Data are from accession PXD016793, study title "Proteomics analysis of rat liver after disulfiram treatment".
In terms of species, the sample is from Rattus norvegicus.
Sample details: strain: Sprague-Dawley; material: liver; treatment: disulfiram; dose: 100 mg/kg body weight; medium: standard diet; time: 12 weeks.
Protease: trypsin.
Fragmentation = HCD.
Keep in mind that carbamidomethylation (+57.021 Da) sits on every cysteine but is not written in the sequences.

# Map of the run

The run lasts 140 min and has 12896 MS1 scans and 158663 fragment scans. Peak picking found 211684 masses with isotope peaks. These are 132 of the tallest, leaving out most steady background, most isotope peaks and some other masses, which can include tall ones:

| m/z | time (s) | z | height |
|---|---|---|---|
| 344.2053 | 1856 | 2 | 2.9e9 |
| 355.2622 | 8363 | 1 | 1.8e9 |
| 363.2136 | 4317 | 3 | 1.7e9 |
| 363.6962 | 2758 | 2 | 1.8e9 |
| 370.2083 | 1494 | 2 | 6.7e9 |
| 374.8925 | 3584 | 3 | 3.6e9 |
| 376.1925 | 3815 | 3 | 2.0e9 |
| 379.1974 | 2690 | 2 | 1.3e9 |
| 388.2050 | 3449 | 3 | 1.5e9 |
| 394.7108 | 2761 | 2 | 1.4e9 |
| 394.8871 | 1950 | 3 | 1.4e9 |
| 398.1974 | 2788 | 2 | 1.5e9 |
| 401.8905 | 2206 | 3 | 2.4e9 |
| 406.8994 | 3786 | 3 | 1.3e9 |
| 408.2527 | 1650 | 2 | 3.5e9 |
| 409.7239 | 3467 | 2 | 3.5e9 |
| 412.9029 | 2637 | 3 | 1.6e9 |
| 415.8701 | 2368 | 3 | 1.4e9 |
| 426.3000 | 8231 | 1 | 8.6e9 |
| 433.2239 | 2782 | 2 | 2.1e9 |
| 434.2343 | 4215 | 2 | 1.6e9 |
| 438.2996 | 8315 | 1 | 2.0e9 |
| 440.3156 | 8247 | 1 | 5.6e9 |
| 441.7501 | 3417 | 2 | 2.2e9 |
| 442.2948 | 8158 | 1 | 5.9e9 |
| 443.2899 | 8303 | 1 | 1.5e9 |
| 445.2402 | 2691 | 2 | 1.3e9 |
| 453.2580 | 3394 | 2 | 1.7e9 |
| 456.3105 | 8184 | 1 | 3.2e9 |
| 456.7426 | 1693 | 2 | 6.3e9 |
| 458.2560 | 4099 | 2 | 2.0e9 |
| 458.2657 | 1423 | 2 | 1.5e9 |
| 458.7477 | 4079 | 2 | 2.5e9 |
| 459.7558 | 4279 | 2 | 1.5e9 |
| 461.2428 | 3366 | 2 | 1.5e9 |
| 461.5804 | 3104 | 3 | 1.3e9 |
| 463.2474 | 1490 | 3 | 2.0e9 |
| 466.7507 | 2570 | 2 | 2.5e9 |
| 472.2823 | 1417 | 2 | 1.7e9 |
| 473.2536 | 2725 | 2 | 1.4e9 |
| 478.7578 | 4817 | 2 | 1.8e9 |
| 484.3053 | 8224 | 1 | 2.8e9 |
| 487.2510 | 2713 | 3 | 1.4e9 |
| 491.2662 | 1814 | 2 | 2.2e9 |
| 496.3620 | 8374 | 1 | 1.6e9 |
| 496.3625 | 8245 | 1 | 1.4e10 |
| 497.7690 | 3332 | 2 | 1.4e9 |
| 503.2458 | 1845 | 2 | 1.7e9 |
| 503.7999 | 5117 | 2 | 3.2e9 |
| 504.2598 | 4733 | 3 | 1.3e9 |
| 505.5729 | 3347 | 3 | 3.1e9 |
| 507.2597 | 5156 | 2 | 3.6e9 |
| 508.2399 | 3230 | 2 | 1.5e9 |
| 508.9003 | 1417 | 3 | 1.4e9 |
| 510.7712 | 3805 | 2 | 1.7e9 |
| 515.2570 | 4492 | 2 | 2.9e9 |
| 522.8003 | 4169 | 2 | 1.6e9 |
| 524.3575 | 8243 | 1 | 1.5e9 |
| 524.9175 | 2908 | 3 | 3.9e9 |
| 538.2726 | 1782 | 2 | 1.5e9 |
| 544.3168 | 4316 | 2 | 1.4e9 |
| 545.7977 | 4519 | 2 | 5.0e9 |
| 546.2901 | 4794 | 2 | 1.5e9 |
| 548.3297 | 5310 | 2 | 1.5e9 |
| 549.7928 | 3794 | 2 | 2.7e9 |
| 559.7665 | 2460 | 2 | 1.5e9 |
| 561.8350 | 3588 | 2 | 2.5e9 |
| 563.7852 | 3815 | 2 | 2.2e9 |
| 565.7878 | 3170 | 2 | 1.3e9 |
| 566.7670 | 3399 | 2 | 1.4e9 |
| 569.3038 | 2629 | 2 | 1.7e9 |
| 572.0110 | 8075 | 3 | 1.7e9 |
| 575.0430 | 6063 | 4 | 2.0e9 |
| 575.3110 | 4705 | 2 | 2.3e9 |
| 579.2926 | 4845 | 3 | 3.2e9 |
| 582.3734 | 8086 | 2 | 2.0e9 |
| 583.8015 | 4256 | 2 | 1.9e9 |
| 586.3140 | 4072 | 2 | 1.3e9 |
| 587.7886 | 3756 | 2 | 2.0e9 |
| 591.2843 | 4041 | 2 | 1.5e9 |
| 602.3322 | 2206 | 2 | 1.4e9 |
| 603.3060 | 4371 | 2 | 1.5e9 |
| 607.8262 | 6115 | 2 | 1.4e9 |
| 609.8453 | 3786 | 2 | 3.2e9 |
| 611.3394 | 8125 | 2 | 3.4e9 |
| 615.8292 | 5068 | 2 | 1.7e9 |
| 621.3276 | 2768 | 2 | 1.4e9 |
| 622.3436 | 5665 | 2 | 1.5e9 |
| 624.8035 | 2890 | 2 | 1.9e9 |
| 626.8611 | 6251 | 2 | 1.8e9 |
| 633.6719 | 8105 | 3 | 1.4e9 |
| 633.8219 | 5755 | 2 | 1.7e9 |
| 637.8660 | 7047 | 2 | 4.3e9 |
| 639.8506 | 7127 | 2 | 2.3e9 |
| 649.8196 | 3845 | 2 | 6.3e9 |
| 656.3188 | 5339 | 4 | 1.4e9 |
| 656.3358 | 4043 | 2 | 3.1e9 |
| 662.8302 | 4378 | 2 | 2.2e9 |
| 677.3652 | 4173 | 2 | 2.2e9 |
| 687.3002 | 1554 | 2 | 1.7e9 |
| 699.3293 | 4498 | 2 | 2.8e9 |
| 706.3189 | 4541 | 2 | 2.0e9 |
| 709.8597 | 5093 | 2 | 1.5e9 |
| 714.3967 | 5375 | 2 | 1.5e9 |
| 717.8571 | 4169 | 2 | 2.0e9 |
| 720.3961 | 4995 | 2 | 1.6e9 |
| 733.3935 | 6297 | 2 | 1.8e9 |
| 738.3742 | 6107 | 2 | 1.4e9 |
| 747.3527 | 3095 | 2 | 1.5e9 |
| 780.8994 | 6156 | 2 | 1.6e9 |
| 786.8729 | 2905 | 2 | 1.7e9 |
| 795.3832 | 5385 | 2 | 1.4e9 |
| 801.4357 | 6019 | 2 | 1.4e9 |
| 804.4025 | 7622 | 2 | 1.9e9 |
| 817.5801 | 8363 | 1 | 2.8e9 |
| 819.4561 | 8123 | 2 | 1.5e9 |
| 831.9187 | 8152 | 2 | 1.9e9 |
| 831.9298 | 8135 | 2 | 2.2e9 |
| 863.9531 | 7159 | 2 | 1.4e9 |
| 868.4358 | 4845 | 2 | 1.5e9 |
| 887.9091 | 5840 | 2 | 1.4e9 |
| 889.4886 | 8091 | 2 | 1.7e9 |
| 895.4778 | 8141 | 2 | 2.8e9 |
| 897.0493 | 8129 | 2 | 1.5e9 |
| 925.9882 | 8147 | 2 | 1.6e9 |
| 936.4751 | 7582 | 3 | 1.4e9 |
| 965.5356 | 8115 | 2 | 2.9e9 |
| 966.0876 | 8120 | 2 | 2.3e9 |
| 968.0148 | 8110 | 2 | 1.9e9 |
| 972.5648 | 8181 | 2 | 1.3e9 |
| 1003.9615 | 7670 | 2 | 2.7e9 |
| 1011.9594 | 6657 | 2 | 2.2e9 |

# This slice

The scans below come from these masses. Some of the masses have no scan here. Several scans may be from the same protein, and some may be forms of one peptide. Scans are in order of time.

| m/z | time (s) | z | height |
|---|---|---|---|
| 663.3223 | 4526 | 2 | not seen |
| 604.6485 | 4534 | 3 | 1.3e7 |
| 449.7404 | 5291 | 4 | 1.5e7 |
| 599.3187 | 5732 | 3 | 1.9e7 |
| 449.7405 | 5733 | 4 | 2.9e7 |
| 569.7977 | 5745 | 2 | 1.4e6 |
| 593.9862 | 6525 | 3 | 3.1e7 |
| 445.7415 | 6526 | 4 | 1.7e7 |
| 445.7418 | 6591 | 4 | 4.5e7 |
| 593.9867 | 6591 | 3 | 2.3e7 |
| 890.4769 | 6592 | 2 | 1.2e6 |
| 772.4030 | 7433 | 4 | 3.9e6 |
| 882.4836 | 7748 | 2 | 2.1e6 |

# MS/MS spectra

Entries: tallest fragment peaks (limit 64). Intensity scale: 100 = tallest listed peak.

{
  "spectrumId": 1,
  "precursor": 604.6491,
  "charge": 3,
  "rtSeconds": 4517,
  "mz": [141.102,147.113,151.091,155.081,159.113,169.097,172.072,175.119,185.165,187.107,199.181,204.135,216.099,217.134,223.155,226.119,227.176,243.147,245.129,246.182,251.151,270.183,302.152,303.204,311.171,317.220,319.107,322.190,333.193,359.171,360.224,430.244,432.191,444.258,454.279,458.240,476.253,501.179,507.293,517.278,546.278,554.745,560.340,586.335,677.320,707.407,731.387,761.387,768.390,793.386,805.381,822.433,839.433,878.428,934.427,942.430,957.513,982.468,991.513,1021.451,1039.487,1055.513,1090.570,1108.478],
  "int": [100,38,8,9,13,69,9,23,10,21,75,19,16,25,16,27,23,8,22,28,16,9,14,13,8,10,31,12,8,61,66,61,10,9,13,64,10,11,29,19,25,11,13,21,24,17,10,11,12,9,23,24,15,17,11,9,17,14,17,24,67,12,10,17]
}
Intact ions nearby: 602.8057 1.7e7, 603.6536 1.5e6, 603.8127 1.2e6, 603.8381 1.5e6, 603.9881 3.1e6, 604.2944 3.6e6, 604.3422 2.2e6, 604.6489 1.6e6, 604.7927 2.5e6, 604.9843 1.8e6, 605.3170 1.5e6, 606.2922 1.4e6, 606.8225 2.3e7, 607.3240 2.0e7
Assignments: [(147.11, "y1 +K"), (204.14, "y2 +G"), (317.22, "y3 +L"), (159.11, "y3 2+"), (454.28, "y4 +H"), (942.43, "y8"), (1055.51, "y9 +I"), (793.39, "y14 2+"), (227.18, "b2 +LL"), (187.11, "y2-NH3"), (761.39, "y14-CH4SO 2+"), (199.18, "a2")]
Top hit: LLGNM[Oxidation]IVIM[Dioxidation]MGHHLGK (confidence 35%)
From: a variant or close relative of Hemoglobin subunit beta-1 (Hbb, P02091), if the peptide is right

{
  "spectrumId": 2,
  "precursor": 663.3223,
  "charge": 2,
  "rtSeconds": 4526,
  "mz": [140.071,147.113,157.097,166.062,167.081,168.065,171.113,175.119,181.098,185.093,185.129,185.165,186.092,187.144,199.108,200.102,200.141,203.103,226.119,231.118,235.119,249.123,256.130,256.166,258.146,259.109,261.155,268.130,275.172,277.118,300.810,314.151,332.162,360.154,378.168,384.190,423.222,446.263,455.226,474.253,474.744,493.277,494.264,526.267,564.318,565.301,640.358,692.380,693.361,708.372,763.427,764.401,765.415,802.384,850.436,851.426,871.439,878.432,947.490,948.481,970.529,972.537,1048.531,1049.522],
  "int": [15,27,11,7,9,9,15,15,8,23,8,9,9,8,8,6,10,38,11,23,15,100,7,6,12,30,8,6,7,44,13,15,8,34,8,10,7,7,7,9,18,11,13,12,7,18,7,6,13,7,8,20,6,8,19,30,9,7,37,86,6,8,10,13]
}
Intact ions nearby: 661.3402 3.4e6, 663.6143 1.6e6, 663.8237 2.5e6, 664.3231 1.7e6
Assignments: [(147.11, "y1 +K"), (423.22, "y3 +FQ[Deamidated]"), (494.26, "y4 +A"), (565.30, "y5 +A"), (693.36, "y6 +Q"), (764.40, "y7 +A"), (851.43, "y8 +S"), (948.48, "y9 +P"), (474.74, "y9 2+"), (1049.52, "y10 +T"), (277.12, "b2 +EF"), (378.17, "b3 +T"), (258.15, "y2-H2O"), (259.11, "b2-H2O"), (360.15, "b3-H2O"), (249.12, "a2"), (157.10, "int. PS-CO"), (167.08, "int. PS-H2O"), (171.11, "int. TP-CO"), (181.10, "int. TP-H2O"), (185.09, "int. PS"), (199.11, "int. TP"), (200.10, "int. AQ"), (256.13, "int. PSA"), (384.19, "int. PSAQ"), (455.23, "int. PSAQA"), (526.27, "int. PSAQAA")]
Top hit: EFTPSAQAAFQ[Deamidated]K (confidence 75%); or EFTPSAQ[Deamidated]AAFQK (confidence 10%)
The fragments leave the site open.
From: a variant or close relative of Hemoglobin subunit beta-1 (Hbb, P02091)

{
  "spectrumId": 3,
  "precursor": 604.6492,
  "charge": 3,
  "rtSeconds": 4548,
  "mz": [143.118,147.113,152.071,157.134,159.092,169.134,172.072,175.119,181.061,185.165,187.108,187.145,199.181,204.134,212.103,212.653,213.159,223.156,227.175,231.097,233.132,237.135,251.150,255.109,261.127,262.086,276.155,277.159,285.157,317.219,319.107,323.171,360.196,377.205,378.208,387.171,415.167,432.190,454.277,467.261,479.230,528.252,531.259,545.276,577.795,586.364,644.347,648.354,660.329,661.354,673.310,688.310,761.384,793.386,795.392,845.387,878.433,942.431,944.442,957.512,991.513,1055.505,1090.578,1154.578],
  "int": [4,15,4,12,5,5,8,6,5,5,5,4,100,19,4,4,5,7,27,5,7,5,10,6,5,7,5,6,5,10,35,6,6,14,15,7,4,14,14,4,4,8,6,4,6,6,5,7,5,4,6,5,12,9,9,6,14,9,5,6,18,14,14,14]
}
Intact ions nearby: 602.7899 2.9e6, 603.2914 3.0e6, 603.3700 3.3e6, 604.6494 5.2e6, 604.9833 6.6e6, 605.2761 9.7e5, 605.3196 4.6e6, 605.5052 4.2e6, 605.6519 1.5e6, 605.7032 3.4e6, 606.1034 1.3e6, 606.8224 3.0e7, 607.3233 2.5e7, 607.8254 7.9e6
Assignments: [(147.11, "y1 +K"), (204.13, "y2 +G"), (317.22, "y3 +L"), (454.28, "y4 +H"), (648.35, "y6 +GH"), (942.43, "y8 +M[Dioxidation]M"), (1055.51, "y9 +I"), (528.25, "y9 2+"), (1154.58, "y10 +V"), (577.80, "y10 2+"), (793.39, "y14 2+"), (227.18, "b2 +LL"), (545.28, "b5 +GNM[Oxidation]"), (187.11, "y2-NH3"), (761.38, "y14-CH4SO 2+"), (199.18, "a2"), (172.07, "int. GN"), (185.17, "int. IV-CO"), (213.16, "int. IV"), (223.16, "int. HL-CO"), (233.13, "int. M[Oxidation]I-CO"), (251.15, "int. HL"), (261.13, "int. M[Oxidation]I"), (262.09, "int. NM[Oxidation]"), (285.16, "int. LGN"), (319.11, "int. GNM[Oxidation]"), (360.20, "int. M[Oxidation]IV"), (432.19, "int. LGNM[Oxidation]")]
Top hit: LLGNM[Oxidation]IVIM[Dioxidation]MGHHLGK (confidence 45%); or LLGNM[Oxidation]IVIMM[Dioxidation]GHHLGK (confidence 40%)
The fragments leave the site open.
From: a variant or close relative of Hemoglobin subunit beta-1 (Hbb, P02091)

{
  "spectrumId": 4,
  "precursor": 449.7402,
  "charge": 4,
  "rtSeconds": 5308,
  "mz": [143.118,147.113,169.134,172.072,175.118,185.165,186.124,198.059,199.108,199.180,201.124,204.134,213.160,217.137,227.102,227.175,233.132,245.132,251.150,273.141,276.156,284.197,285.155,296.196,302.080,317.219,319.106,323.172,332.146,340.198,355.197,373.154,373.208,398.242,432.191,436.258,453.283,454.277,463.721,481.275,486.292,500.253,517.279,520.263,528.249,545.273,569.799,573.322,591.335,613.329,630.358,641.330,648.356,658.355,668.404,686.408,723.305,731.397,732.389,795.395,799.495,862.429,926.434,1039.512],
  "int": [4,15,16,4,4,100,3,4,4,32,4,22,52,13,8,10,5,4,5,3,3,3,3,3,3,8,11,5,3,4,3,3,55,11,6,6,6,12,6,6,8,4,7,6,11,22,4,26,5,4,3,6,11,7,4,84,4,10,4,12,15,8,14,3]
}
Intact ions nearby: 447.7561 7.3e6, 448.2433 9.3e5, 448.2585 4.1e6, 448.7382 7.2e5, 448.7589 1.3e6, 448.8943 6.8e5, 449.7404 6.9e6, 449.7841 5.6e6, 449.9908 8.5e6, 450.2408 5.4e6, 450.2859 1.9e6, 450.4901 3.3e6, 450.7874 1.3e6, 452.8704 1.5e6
Assignments: [(147.11, "y1 +K"), (204.13, "y2 +G"), (317.22, "y3 +L"), (454.28, "y4 +H"), (591.34, "y5 +H"), (648.36, "y6 +G"), (795.40, "y7 +M[Oxidation]"), (926.43, "y8 +M"), (463.72, "y8 2+"), (1039.51, "y9 +I"), (520.26, "y9 2+"), (569.80, "y10 2+ +V"), (227.18, "b2 +LL"), (284.20, "b3 +G"), (398.24, "b4 +N"), (545.27, "b5 +M[Oxidation]"), (658.36, "b6 +I"), (186.12, "y2-H2O"), (731.40, "y7-CH4SO"), (481.28, "b5-CH4SO"), (528.25, "b5-NH3"), (641.33, "b6-NH3"), (199.18, "a2"), (517.28, "a5"), (285.16, "int. LGN"), (319.11, "int. GNM[Oxidation]"), (332.15, "int. GHH"), (432.19, "int. LGNM[Oxidation]")]
Top hit: LLGNM[Oxidation]IVIMM[Oxidation]GHHLGK (confidence 95%)
From: a variant or close relative of Hemoglobin subunit beta-1 (Hbb, P02091)
Probable second peptide in the scan: VLLSLPEK/2 at m/z 449.78, with b2 213.16, y2 276.16, y3 373.21, y4 486.29, y5 573.32, y6 686.41, y7 799.50

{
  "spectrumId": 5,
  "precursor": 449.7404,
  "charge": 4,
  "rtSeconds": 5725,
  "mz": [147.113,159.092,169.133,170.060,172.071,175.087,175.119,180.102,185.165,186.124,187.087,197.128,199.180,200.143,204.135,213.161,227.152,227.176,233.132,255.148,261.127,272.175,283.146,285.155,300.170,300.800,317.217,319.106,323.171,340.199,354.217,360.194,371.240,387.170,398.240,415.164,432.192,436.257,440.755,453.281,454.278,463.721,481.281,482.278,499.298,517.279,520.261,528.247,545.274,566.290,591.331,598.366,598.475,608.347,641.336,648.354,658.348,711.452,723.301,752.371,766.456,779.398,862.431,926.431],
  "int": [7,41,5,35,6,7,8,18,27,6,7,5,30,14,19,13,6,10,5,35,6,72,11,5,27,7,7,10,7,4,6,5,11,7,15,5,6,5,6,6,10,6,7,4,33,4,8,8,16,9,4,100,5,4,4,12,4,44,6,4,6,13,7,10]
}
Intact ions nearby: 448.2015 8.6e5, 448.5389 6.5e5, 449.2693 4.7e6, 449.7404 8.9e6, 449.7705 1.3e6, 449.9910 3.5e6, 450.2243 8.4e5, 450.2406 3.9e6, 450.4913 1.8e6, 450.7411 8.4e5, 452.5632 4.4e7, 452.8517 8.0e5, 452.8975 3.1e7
Same precursor as scan 4, but 7 min later. A modification may sit on another residue here, which would move the fragments between the two sites. Recurring here: that scan's y2, y3, y4, y5, y6, y8, y8 2+ and y9 2+.
Assignments: [(147.11, "y1 +K"), (204.14, "y2 +G"), (317.22, "y3 +L"), (454.28, "y4 +H"), (591.33, "y5 +H"), (648.35, "y6 +G"), (779.40, "y7 +M"), (926.43, "y8 +M[Oxidation]"), (463.72, "y8 2+"), (520.26, "y9 2+ +I"), (227.18, "b2 +LL"), (398.24, "b4 +GN"), (545.27, "b5 +M[Oxidation]"), (658.35, "b6 +I"), (186.12, "y2-H2O"), (862.43, "y8-CH4SO"), (528.25, "b5-NH3"), (641.34, "b6-NH3"), (199.18, "a2"), (517.28, "a5"), (285.16, "int. LGN"), (319.11, "int. GNM[Oxidation]"), (360.19, "int. M[Oxidation]IV"), (432.19, "int. LGNM[Oxidation]")]
Top hit: LLGNM[Oxidation]IVIM[Oxidation]MGHHLGK (confidence 95%)
From: a variant or close relative of Hemoglobin subunit beta-1 (Hbb, P02091)
Probable second peptide in the scan: WLVQVPR/2 at m/z 449.27, with y1 175.12, b2 300.17, y3 371.24, y4 499.30, y5 598.37, y6 711.45

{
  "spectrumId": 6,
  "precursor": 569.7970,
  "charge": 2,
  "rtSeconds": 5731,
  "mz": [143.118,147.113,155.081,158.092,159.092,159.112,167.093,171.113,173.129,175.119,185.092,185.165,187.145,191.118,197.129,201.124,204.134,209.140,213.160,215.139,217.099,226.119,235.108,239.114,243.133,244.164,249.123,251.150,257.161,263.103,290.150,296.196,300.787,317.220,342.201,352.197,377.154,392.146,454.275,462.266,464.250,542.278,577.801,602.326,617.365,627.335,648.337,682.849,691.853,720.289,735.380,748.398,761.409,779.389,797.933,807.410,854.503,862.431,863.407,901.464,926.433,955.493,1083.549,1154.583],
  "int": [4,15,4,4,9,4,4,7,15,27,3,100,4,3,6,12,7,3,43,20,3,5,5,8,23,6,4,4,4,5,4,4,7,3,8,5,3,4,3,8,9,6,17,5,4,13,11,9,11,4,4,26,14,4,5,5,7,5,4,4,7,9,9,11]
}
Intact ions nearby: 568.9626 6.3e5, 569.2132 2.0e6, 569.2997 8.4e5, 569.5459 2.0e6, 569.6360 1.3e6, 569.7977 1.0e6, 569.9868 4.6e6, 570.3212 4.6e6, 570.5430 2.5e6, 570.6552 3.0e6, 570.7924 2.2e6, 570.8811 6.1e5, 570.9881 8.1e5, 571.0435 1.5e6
Against scan 4, the neutral mass is about 657.35 Da lighter. Recurring here: that scan's y1, y2, y3, y4 and y8.
Assignments: [(147.11, "y1 +K"), (204.13, "y2 +G"), (317.22, "y3 +L"), (454.28, "y4 +H"), (926.43, "y8"), (213.16, "b2 +VI"), (862.43, "y8-CH4SO"), (296.20, "b3-CH4SO"), (185.17, "a2")]
Top hit: VIM[Oxidation]MGHHLGK (confidence 60%); or VIMM[Oxidation]GHHLGK (confidence 35%)
The fragments leave the site open.
From: a variant or close relative of Hemoglobin subunit beta-1 (Hbb, P02091)

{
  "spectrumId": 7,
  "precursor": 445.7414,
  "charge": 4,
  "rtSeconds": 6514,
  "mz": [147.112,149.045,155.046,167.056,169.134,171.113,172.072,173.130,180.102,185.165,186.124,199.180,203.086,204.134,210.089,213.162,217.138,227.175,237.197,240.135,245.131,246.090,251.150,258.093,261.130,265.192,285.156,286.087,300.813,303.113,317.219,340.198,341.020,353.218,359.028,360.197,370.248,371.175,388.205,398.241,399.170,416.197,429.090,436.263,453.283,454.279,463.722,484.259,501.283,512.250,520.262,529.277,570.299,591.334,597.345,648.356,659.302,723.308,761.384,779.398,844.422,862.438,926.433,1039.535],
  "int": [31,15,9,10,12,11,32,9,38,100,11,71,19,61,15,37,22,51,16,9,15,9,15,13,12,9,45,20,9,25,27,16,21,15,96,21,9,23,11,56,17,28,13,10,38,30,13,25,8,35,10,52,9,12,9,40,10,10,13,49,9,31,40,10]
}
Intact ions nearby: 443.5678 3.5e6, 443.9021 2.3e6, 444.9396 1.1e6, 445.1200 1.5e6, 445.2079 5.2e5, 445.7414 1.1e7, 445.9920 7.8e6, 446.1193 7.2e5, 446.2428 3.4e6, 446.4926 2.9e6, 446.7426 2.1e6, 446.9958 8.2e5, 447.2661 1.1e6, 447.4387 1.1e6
Compared with scan 4, the neutral mass is about 16.00 Da lighter. Recurring here: that scan's y2, y3, y4, y5, y6, y8, y8 2+ and y9 2+. Moved by the same mass: scan 4's b5 to 529.28, y7 to 779.40.
Assignments: [(147.11, "y1 +K"), (204.13, "y2 +G"), (317.22, "y3 +L"), (454.28, "y4 +H"), (591.33, "y5 +H"), (648.36, "y6 +G"), (779.40, "y7 +M"), (926.43, "y8 +M[Oxidation]"), (463.72, "y8 2+"), (520.26, "y9 2+ +I"), (227.18, "b2 +LL"), (398.24, "b4 +GN"), (529.28, "b5 +M"), (186.12, "y2-H2O"), (862.44, "y8-CH4SO"), (512.25, "b5-NH3"), (199.18, "a2"), (370.25, "a4"), (501.28, "a5"), (285.16, "int. LGN"), (303.11, "int. GNM"), (360.20, "int. VIM[Oxidation]"), (416.20, "int. LGNM")]
Top hit: LLGNMIVIM[Oxidation]MGHHLGK (confidence 98%)
From: a variant or close relative of Hemoglobin subunit beta-1 (Hbb, P02091)

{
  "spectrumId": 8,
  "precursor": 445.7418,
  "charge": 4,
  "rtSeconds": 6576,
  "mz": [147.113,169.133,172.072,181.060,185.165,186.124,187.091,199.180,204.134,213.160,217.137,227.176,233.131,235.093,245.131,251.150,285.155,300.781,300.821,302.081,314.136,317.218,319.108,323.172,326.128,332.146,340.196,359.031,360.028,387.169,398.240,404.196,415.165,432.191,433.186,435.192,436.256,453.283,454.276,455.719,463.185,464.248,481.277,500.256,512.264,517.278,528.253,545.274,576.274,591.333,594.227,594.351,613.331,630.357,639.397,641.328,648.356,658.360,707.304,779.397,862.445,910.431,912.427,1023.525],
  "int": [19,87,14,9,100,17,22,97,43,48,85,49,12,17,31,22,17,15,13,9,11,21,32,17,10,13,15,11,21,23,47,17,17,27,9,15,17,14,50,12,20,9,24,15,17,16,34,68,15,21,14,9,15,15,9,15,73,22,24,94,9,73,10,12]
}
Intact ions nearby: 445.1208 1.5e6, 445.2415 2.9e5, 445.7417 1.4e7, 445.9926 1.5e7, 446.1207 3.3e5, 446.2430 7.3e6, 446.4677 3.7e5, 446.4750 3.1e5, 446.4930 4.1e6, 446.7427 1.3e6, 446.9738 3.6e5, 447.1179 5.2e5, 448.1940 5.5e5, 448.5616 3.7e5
Same precursor as scan 7. A modification may sit on another residue here, which would move the fragments between the two sites. Recurring here: scan 7's b4, y1, y2, y3, y4, y5, y6 and y7.
Assignments: [(147.11, "y1 +K"), (204.13, "y2 +G"), (317.22, "y3 +L"), (454.28, "y4 +H"), (591.33, "y5 +H"), (648.36, "y6 +G"), (779.40, "y7 +M"), (910.43, "y8 +M"), (455.72, "y8 2+"), (1023.53, "y9 +I"), (512.26, "y9 2+"), (227.18, "b2 +LL"), (398.24, "b4 +GN"), (545.27, "b5 +M[Oxidation]"), (658.36, "b6 +I"), (186.12, "y2-H2O"), (481.28, "b5-CH4SO"), (528.25, "b5-NH3"), (641.33, "b6-NH3"), (199.18, "a2"), (517.28, "a5"), (172.07, "int. GN"), (185.17, "int. IV-CO"), (213.16, "int. IV"), (217.14, "int. IM-CO"), (245.13, "int. IM"), (251.15, "int. HL"), (285.16, "int. LGN"), (319.11, "int. GNM[Oxidation]"), (326.13, "int. MGH"), (332.15, "int. GHH"), (432.19, "int. LGNM[Oxidation]"), (463.19, "int. MGHH")]
Top hit: LLGNM[Oxidation]IVIMMGHHLGK (confidence 99%)
From: a variant or close relative of Hemoglobin subunit beta-1 (Hbb, P02091)

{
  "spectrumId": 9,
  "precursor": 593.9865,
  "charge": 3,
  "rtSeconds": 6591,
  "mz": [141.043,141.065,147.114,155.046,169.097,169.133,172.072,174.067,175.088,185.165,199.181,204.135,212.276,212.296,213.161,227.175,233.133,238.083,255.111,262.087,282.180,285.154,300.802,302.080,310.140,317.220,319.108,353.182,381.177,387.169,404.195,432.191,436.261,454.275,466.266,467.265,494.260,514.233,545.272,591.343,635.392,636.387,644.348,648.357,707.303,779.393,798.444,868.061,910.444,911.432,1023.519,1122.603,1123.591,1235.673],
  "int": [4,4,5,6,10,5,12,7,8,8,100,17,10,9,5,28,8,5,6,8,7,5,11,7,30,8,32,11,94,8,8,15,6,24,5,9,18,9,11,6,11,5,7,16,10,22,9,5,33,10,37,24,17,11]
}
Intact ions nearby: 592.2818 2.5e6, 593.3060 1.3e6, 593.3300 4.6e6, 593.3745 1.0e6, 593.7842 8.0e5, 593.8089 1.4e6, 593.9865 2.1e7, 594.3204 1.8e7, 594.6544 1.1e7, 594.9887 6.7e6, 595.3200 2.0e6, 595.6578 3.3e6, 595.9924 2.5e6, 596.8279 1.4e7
The same neutral mass as scan 8, in a different charge state and at about the same time. Recurring here: scan 8's y2, y3, y4, y5, y6, y7, y8 and y9.
Assignments: [(147.11, "y1 +K"), (204.14, "y2 +G"), (317.22, "y3 +L"), (454.28, "y4 +H"), (591.34, "y5 +H"), (648.36, "y6 +G"), (779.39, "y7 +M"), (910.44, "y8 +M"), (1023.52, "y9 +I"), (1122.60, "y10 +V"), (1235.67, "y11 +I"), (227.18, "b2 +LL"), (545.27, "b5 +GNM[Oxidation]"), (199.18, "a2"), (172.07, "int. GN"), (185.17, "int. IV-CO"), (213.16, "int. IV"), (262.09, "int. NM[Oxidation]"), (285.15, "int. LGN"), (319.11, "int. GNM[Oxidation]"), (432.19, "int. LGNM[Oxidation]")]
Top hit: LLGNM[Oxidation]IVIMMGHHLGK (confidence 99%)
From: a variant or close relative of Hemoglobin subunit beta-1 (Hbb, P02091)

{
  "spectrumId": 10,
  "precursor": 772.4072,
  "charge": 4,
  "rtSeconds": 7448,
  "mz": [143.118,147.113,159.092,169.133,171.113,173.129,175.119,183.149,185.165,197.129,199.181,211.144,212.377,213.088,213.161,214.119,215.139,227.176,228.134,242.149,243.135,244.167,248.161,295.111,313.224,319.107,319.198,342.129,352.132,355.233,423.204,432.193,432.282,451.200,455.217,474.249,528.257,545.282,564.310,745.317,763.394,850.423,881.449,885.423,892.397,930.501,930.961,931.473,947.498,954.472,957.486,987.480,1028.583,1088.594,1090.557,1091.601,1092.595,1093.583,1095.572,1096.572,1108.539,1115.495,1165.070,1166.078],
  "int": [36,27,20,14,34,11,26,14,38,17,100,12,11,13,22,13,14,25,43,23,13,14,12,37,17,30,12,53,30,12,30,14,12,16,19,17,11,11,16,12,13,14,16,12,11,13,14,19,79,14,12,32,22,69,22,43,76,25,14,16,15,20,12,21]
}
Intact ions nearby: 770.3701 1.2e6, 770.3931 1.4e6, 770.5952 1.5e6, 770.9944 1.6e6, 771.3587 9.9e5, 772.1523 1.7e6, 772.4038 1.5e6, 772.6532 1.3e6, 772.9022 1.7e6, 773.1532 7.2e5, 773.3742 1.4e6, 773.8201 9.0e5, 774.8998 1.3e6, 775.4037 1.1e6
Assignments: [(147.11, "y1 +K"), (564.31, "y5"), (947.50, "y9"), (474.25, "y9 2+"), (1108.54, "y20 2+"), (1165.07, "y21 2+ +I"), (227.18, "b2 +LL"), (545.28, "b5 +GNM[Oxidation]"), (528.26, "b5-NH3"), (199.18, "a2"), (319.11, "int. GNM[Oxidation]"), (432.19, "int. LGNM[Oxidation]")]
Top hit: LLGNM[Oxidation]IVIMMGHHLGKEFTPSAQAAFQK at M+1 (confidence 70%)
From: a variant or close relative of Hemoglobin subunit beta-1 (Hbb, P02091), if the peptide is right

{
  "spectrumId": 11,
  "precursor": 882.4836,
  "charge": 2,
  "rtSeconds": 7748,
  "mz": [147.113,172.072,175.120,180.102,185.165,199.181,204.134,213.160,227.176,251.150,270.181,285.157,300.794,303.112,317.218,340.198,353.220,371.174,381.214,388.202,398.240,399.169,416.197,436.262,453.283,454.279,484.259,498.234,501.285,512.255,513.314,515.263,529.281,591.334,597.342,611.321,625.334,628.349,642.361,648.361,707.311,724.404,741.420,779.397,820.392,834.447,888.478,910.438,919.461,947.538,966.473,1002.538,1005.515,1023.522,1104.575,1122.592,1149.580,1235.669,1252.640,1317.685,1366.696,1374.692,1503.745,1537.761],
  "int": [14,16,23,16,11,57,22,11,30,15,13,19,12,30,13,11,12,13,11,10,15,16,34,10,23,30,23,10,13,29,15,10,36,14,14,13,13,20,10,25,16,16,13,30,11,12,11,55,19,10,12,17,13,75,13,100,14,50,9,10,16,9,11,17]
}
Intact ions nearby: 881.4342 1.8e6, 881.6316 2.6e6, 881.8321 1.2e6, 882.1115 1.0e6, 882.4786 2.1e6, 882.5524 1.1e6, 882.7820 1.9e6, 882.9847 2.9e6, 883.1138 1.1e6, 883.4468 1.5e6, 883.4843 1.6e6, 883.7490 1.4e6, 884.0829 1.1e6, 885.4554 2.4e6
Compared with scan 7, this peptide measures about 15.98 Da lighter. Shared peaks include scan 7's b5, y1, y2, y3, y4, y5, y6 and y7. Moved by the same mass: that scan's y8 to 910.44.
Assignments: [(147.11, "y1 +K"), (204.13, "y2 +G"), (317.22, "y3 +L"), (454.28, "y4 +H"), (591.33, "y5 +H"), (648.36, "y6 +G"), (779.40, "y7 +M"), (910.44, "y8 +M"), (1023.52, "y9 +I"), (1122.59, "y10 +V"), (1235.67, "y11 +I"), (1366.70, "y12 +M"), (1537.76, "y14 +GN"), (227.18, "b2 +LL"), (398.24, "b4 +GN"), (529.28, "b5 +M"), (642.36, "b6 +I"), (381.21, "b4-NH3"), (625.33, "b6-NH3"), (724.40, "b7-NH3"), (199.18, "a2"), (501.29, "a5"), (172.07, "int. GN"), (185.17, "int. IV-CO"), (213.16, "int. IV"), (251.15, "int. HL"), (285.16, "int. LGN"), (303.11, "int. GNM"), (416.20, "int. LGNM")]
Top hit: LLGNMIVIMMGHHLGK (confidence 90%)
From: a variant or close relative of Hemoglobin subunit beta-1 (Hbb, P02091)

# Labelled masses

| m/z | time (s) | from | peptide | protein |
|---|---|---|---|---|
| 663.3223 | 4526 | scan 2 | EFTPSAQAAFQ[Deamidated]K (site uncertain) | a variant or close relative of Hbb |
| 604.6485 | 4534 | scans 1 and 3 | LLGNM[Oxidation]IVIM[Dioxidation]MGHHLGK (site uncertain) | a variant or close relative of Hbb |
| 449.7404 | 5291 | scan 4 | LLGNM[Oxidation]IVIMM[Oxidation]GHHLGK | a variant or close relative of Hbb |
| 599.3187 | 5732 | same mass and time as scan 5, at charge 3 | LLGNM[Oxidation]IVIM[Oxidation]MGHHLGK | a variant or close relative of Hbb |
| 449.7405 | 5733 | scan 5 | LLGNM[Oxidation]IVIM[Oxidation]MGHHLGK | a variant or close relative of Hbb |
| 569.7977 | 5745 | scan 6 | VIM[Oxidation]MGHHLGK (site uncertain) | a variant or close relative of Hbb |
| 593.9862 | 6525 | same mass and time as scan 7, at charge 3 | LLGNMIVIM[Oxidation]MGHHLGK | a variant or close relative of Hbb |
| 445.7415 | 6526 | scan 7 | LLGNMIVIM[Oxidation]MGHHLGK | a variant or close relative of Hbb |
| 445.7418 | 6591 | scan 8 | LLGNM[Oxidation]IVIMMGHHLGK | a variant or close relative of Hbb |
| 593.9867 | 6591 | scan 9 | LLGNM[Oxidation]IVIMMGHHLGK | a variant or close relative of Hbb |
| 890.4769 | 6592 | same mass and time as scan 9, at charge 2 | LLGNM[Oxidation]IVIMMGHHLGK | a variant or close relative of Hbb |
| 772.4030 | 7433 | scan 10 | LLGNM[Oxidation]IVIMMGHHLGKEFTPSAQAAFQK at M+1 (uncertain) | a variant or close relative of Hbb, if the peptide is right |
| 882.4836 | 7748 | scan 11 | LLGNMIVIMMGHHLGK | a variant or close relative of Hbb |

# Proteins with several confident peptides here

- Scans 2, 3, 4, 5, 6, 7, 8, 9 and 11: 3 peptides of Hemoglobin subunit beta-1 (Hbb, P02091) or of its close relatives. Scans 1 and 10 may belong here too.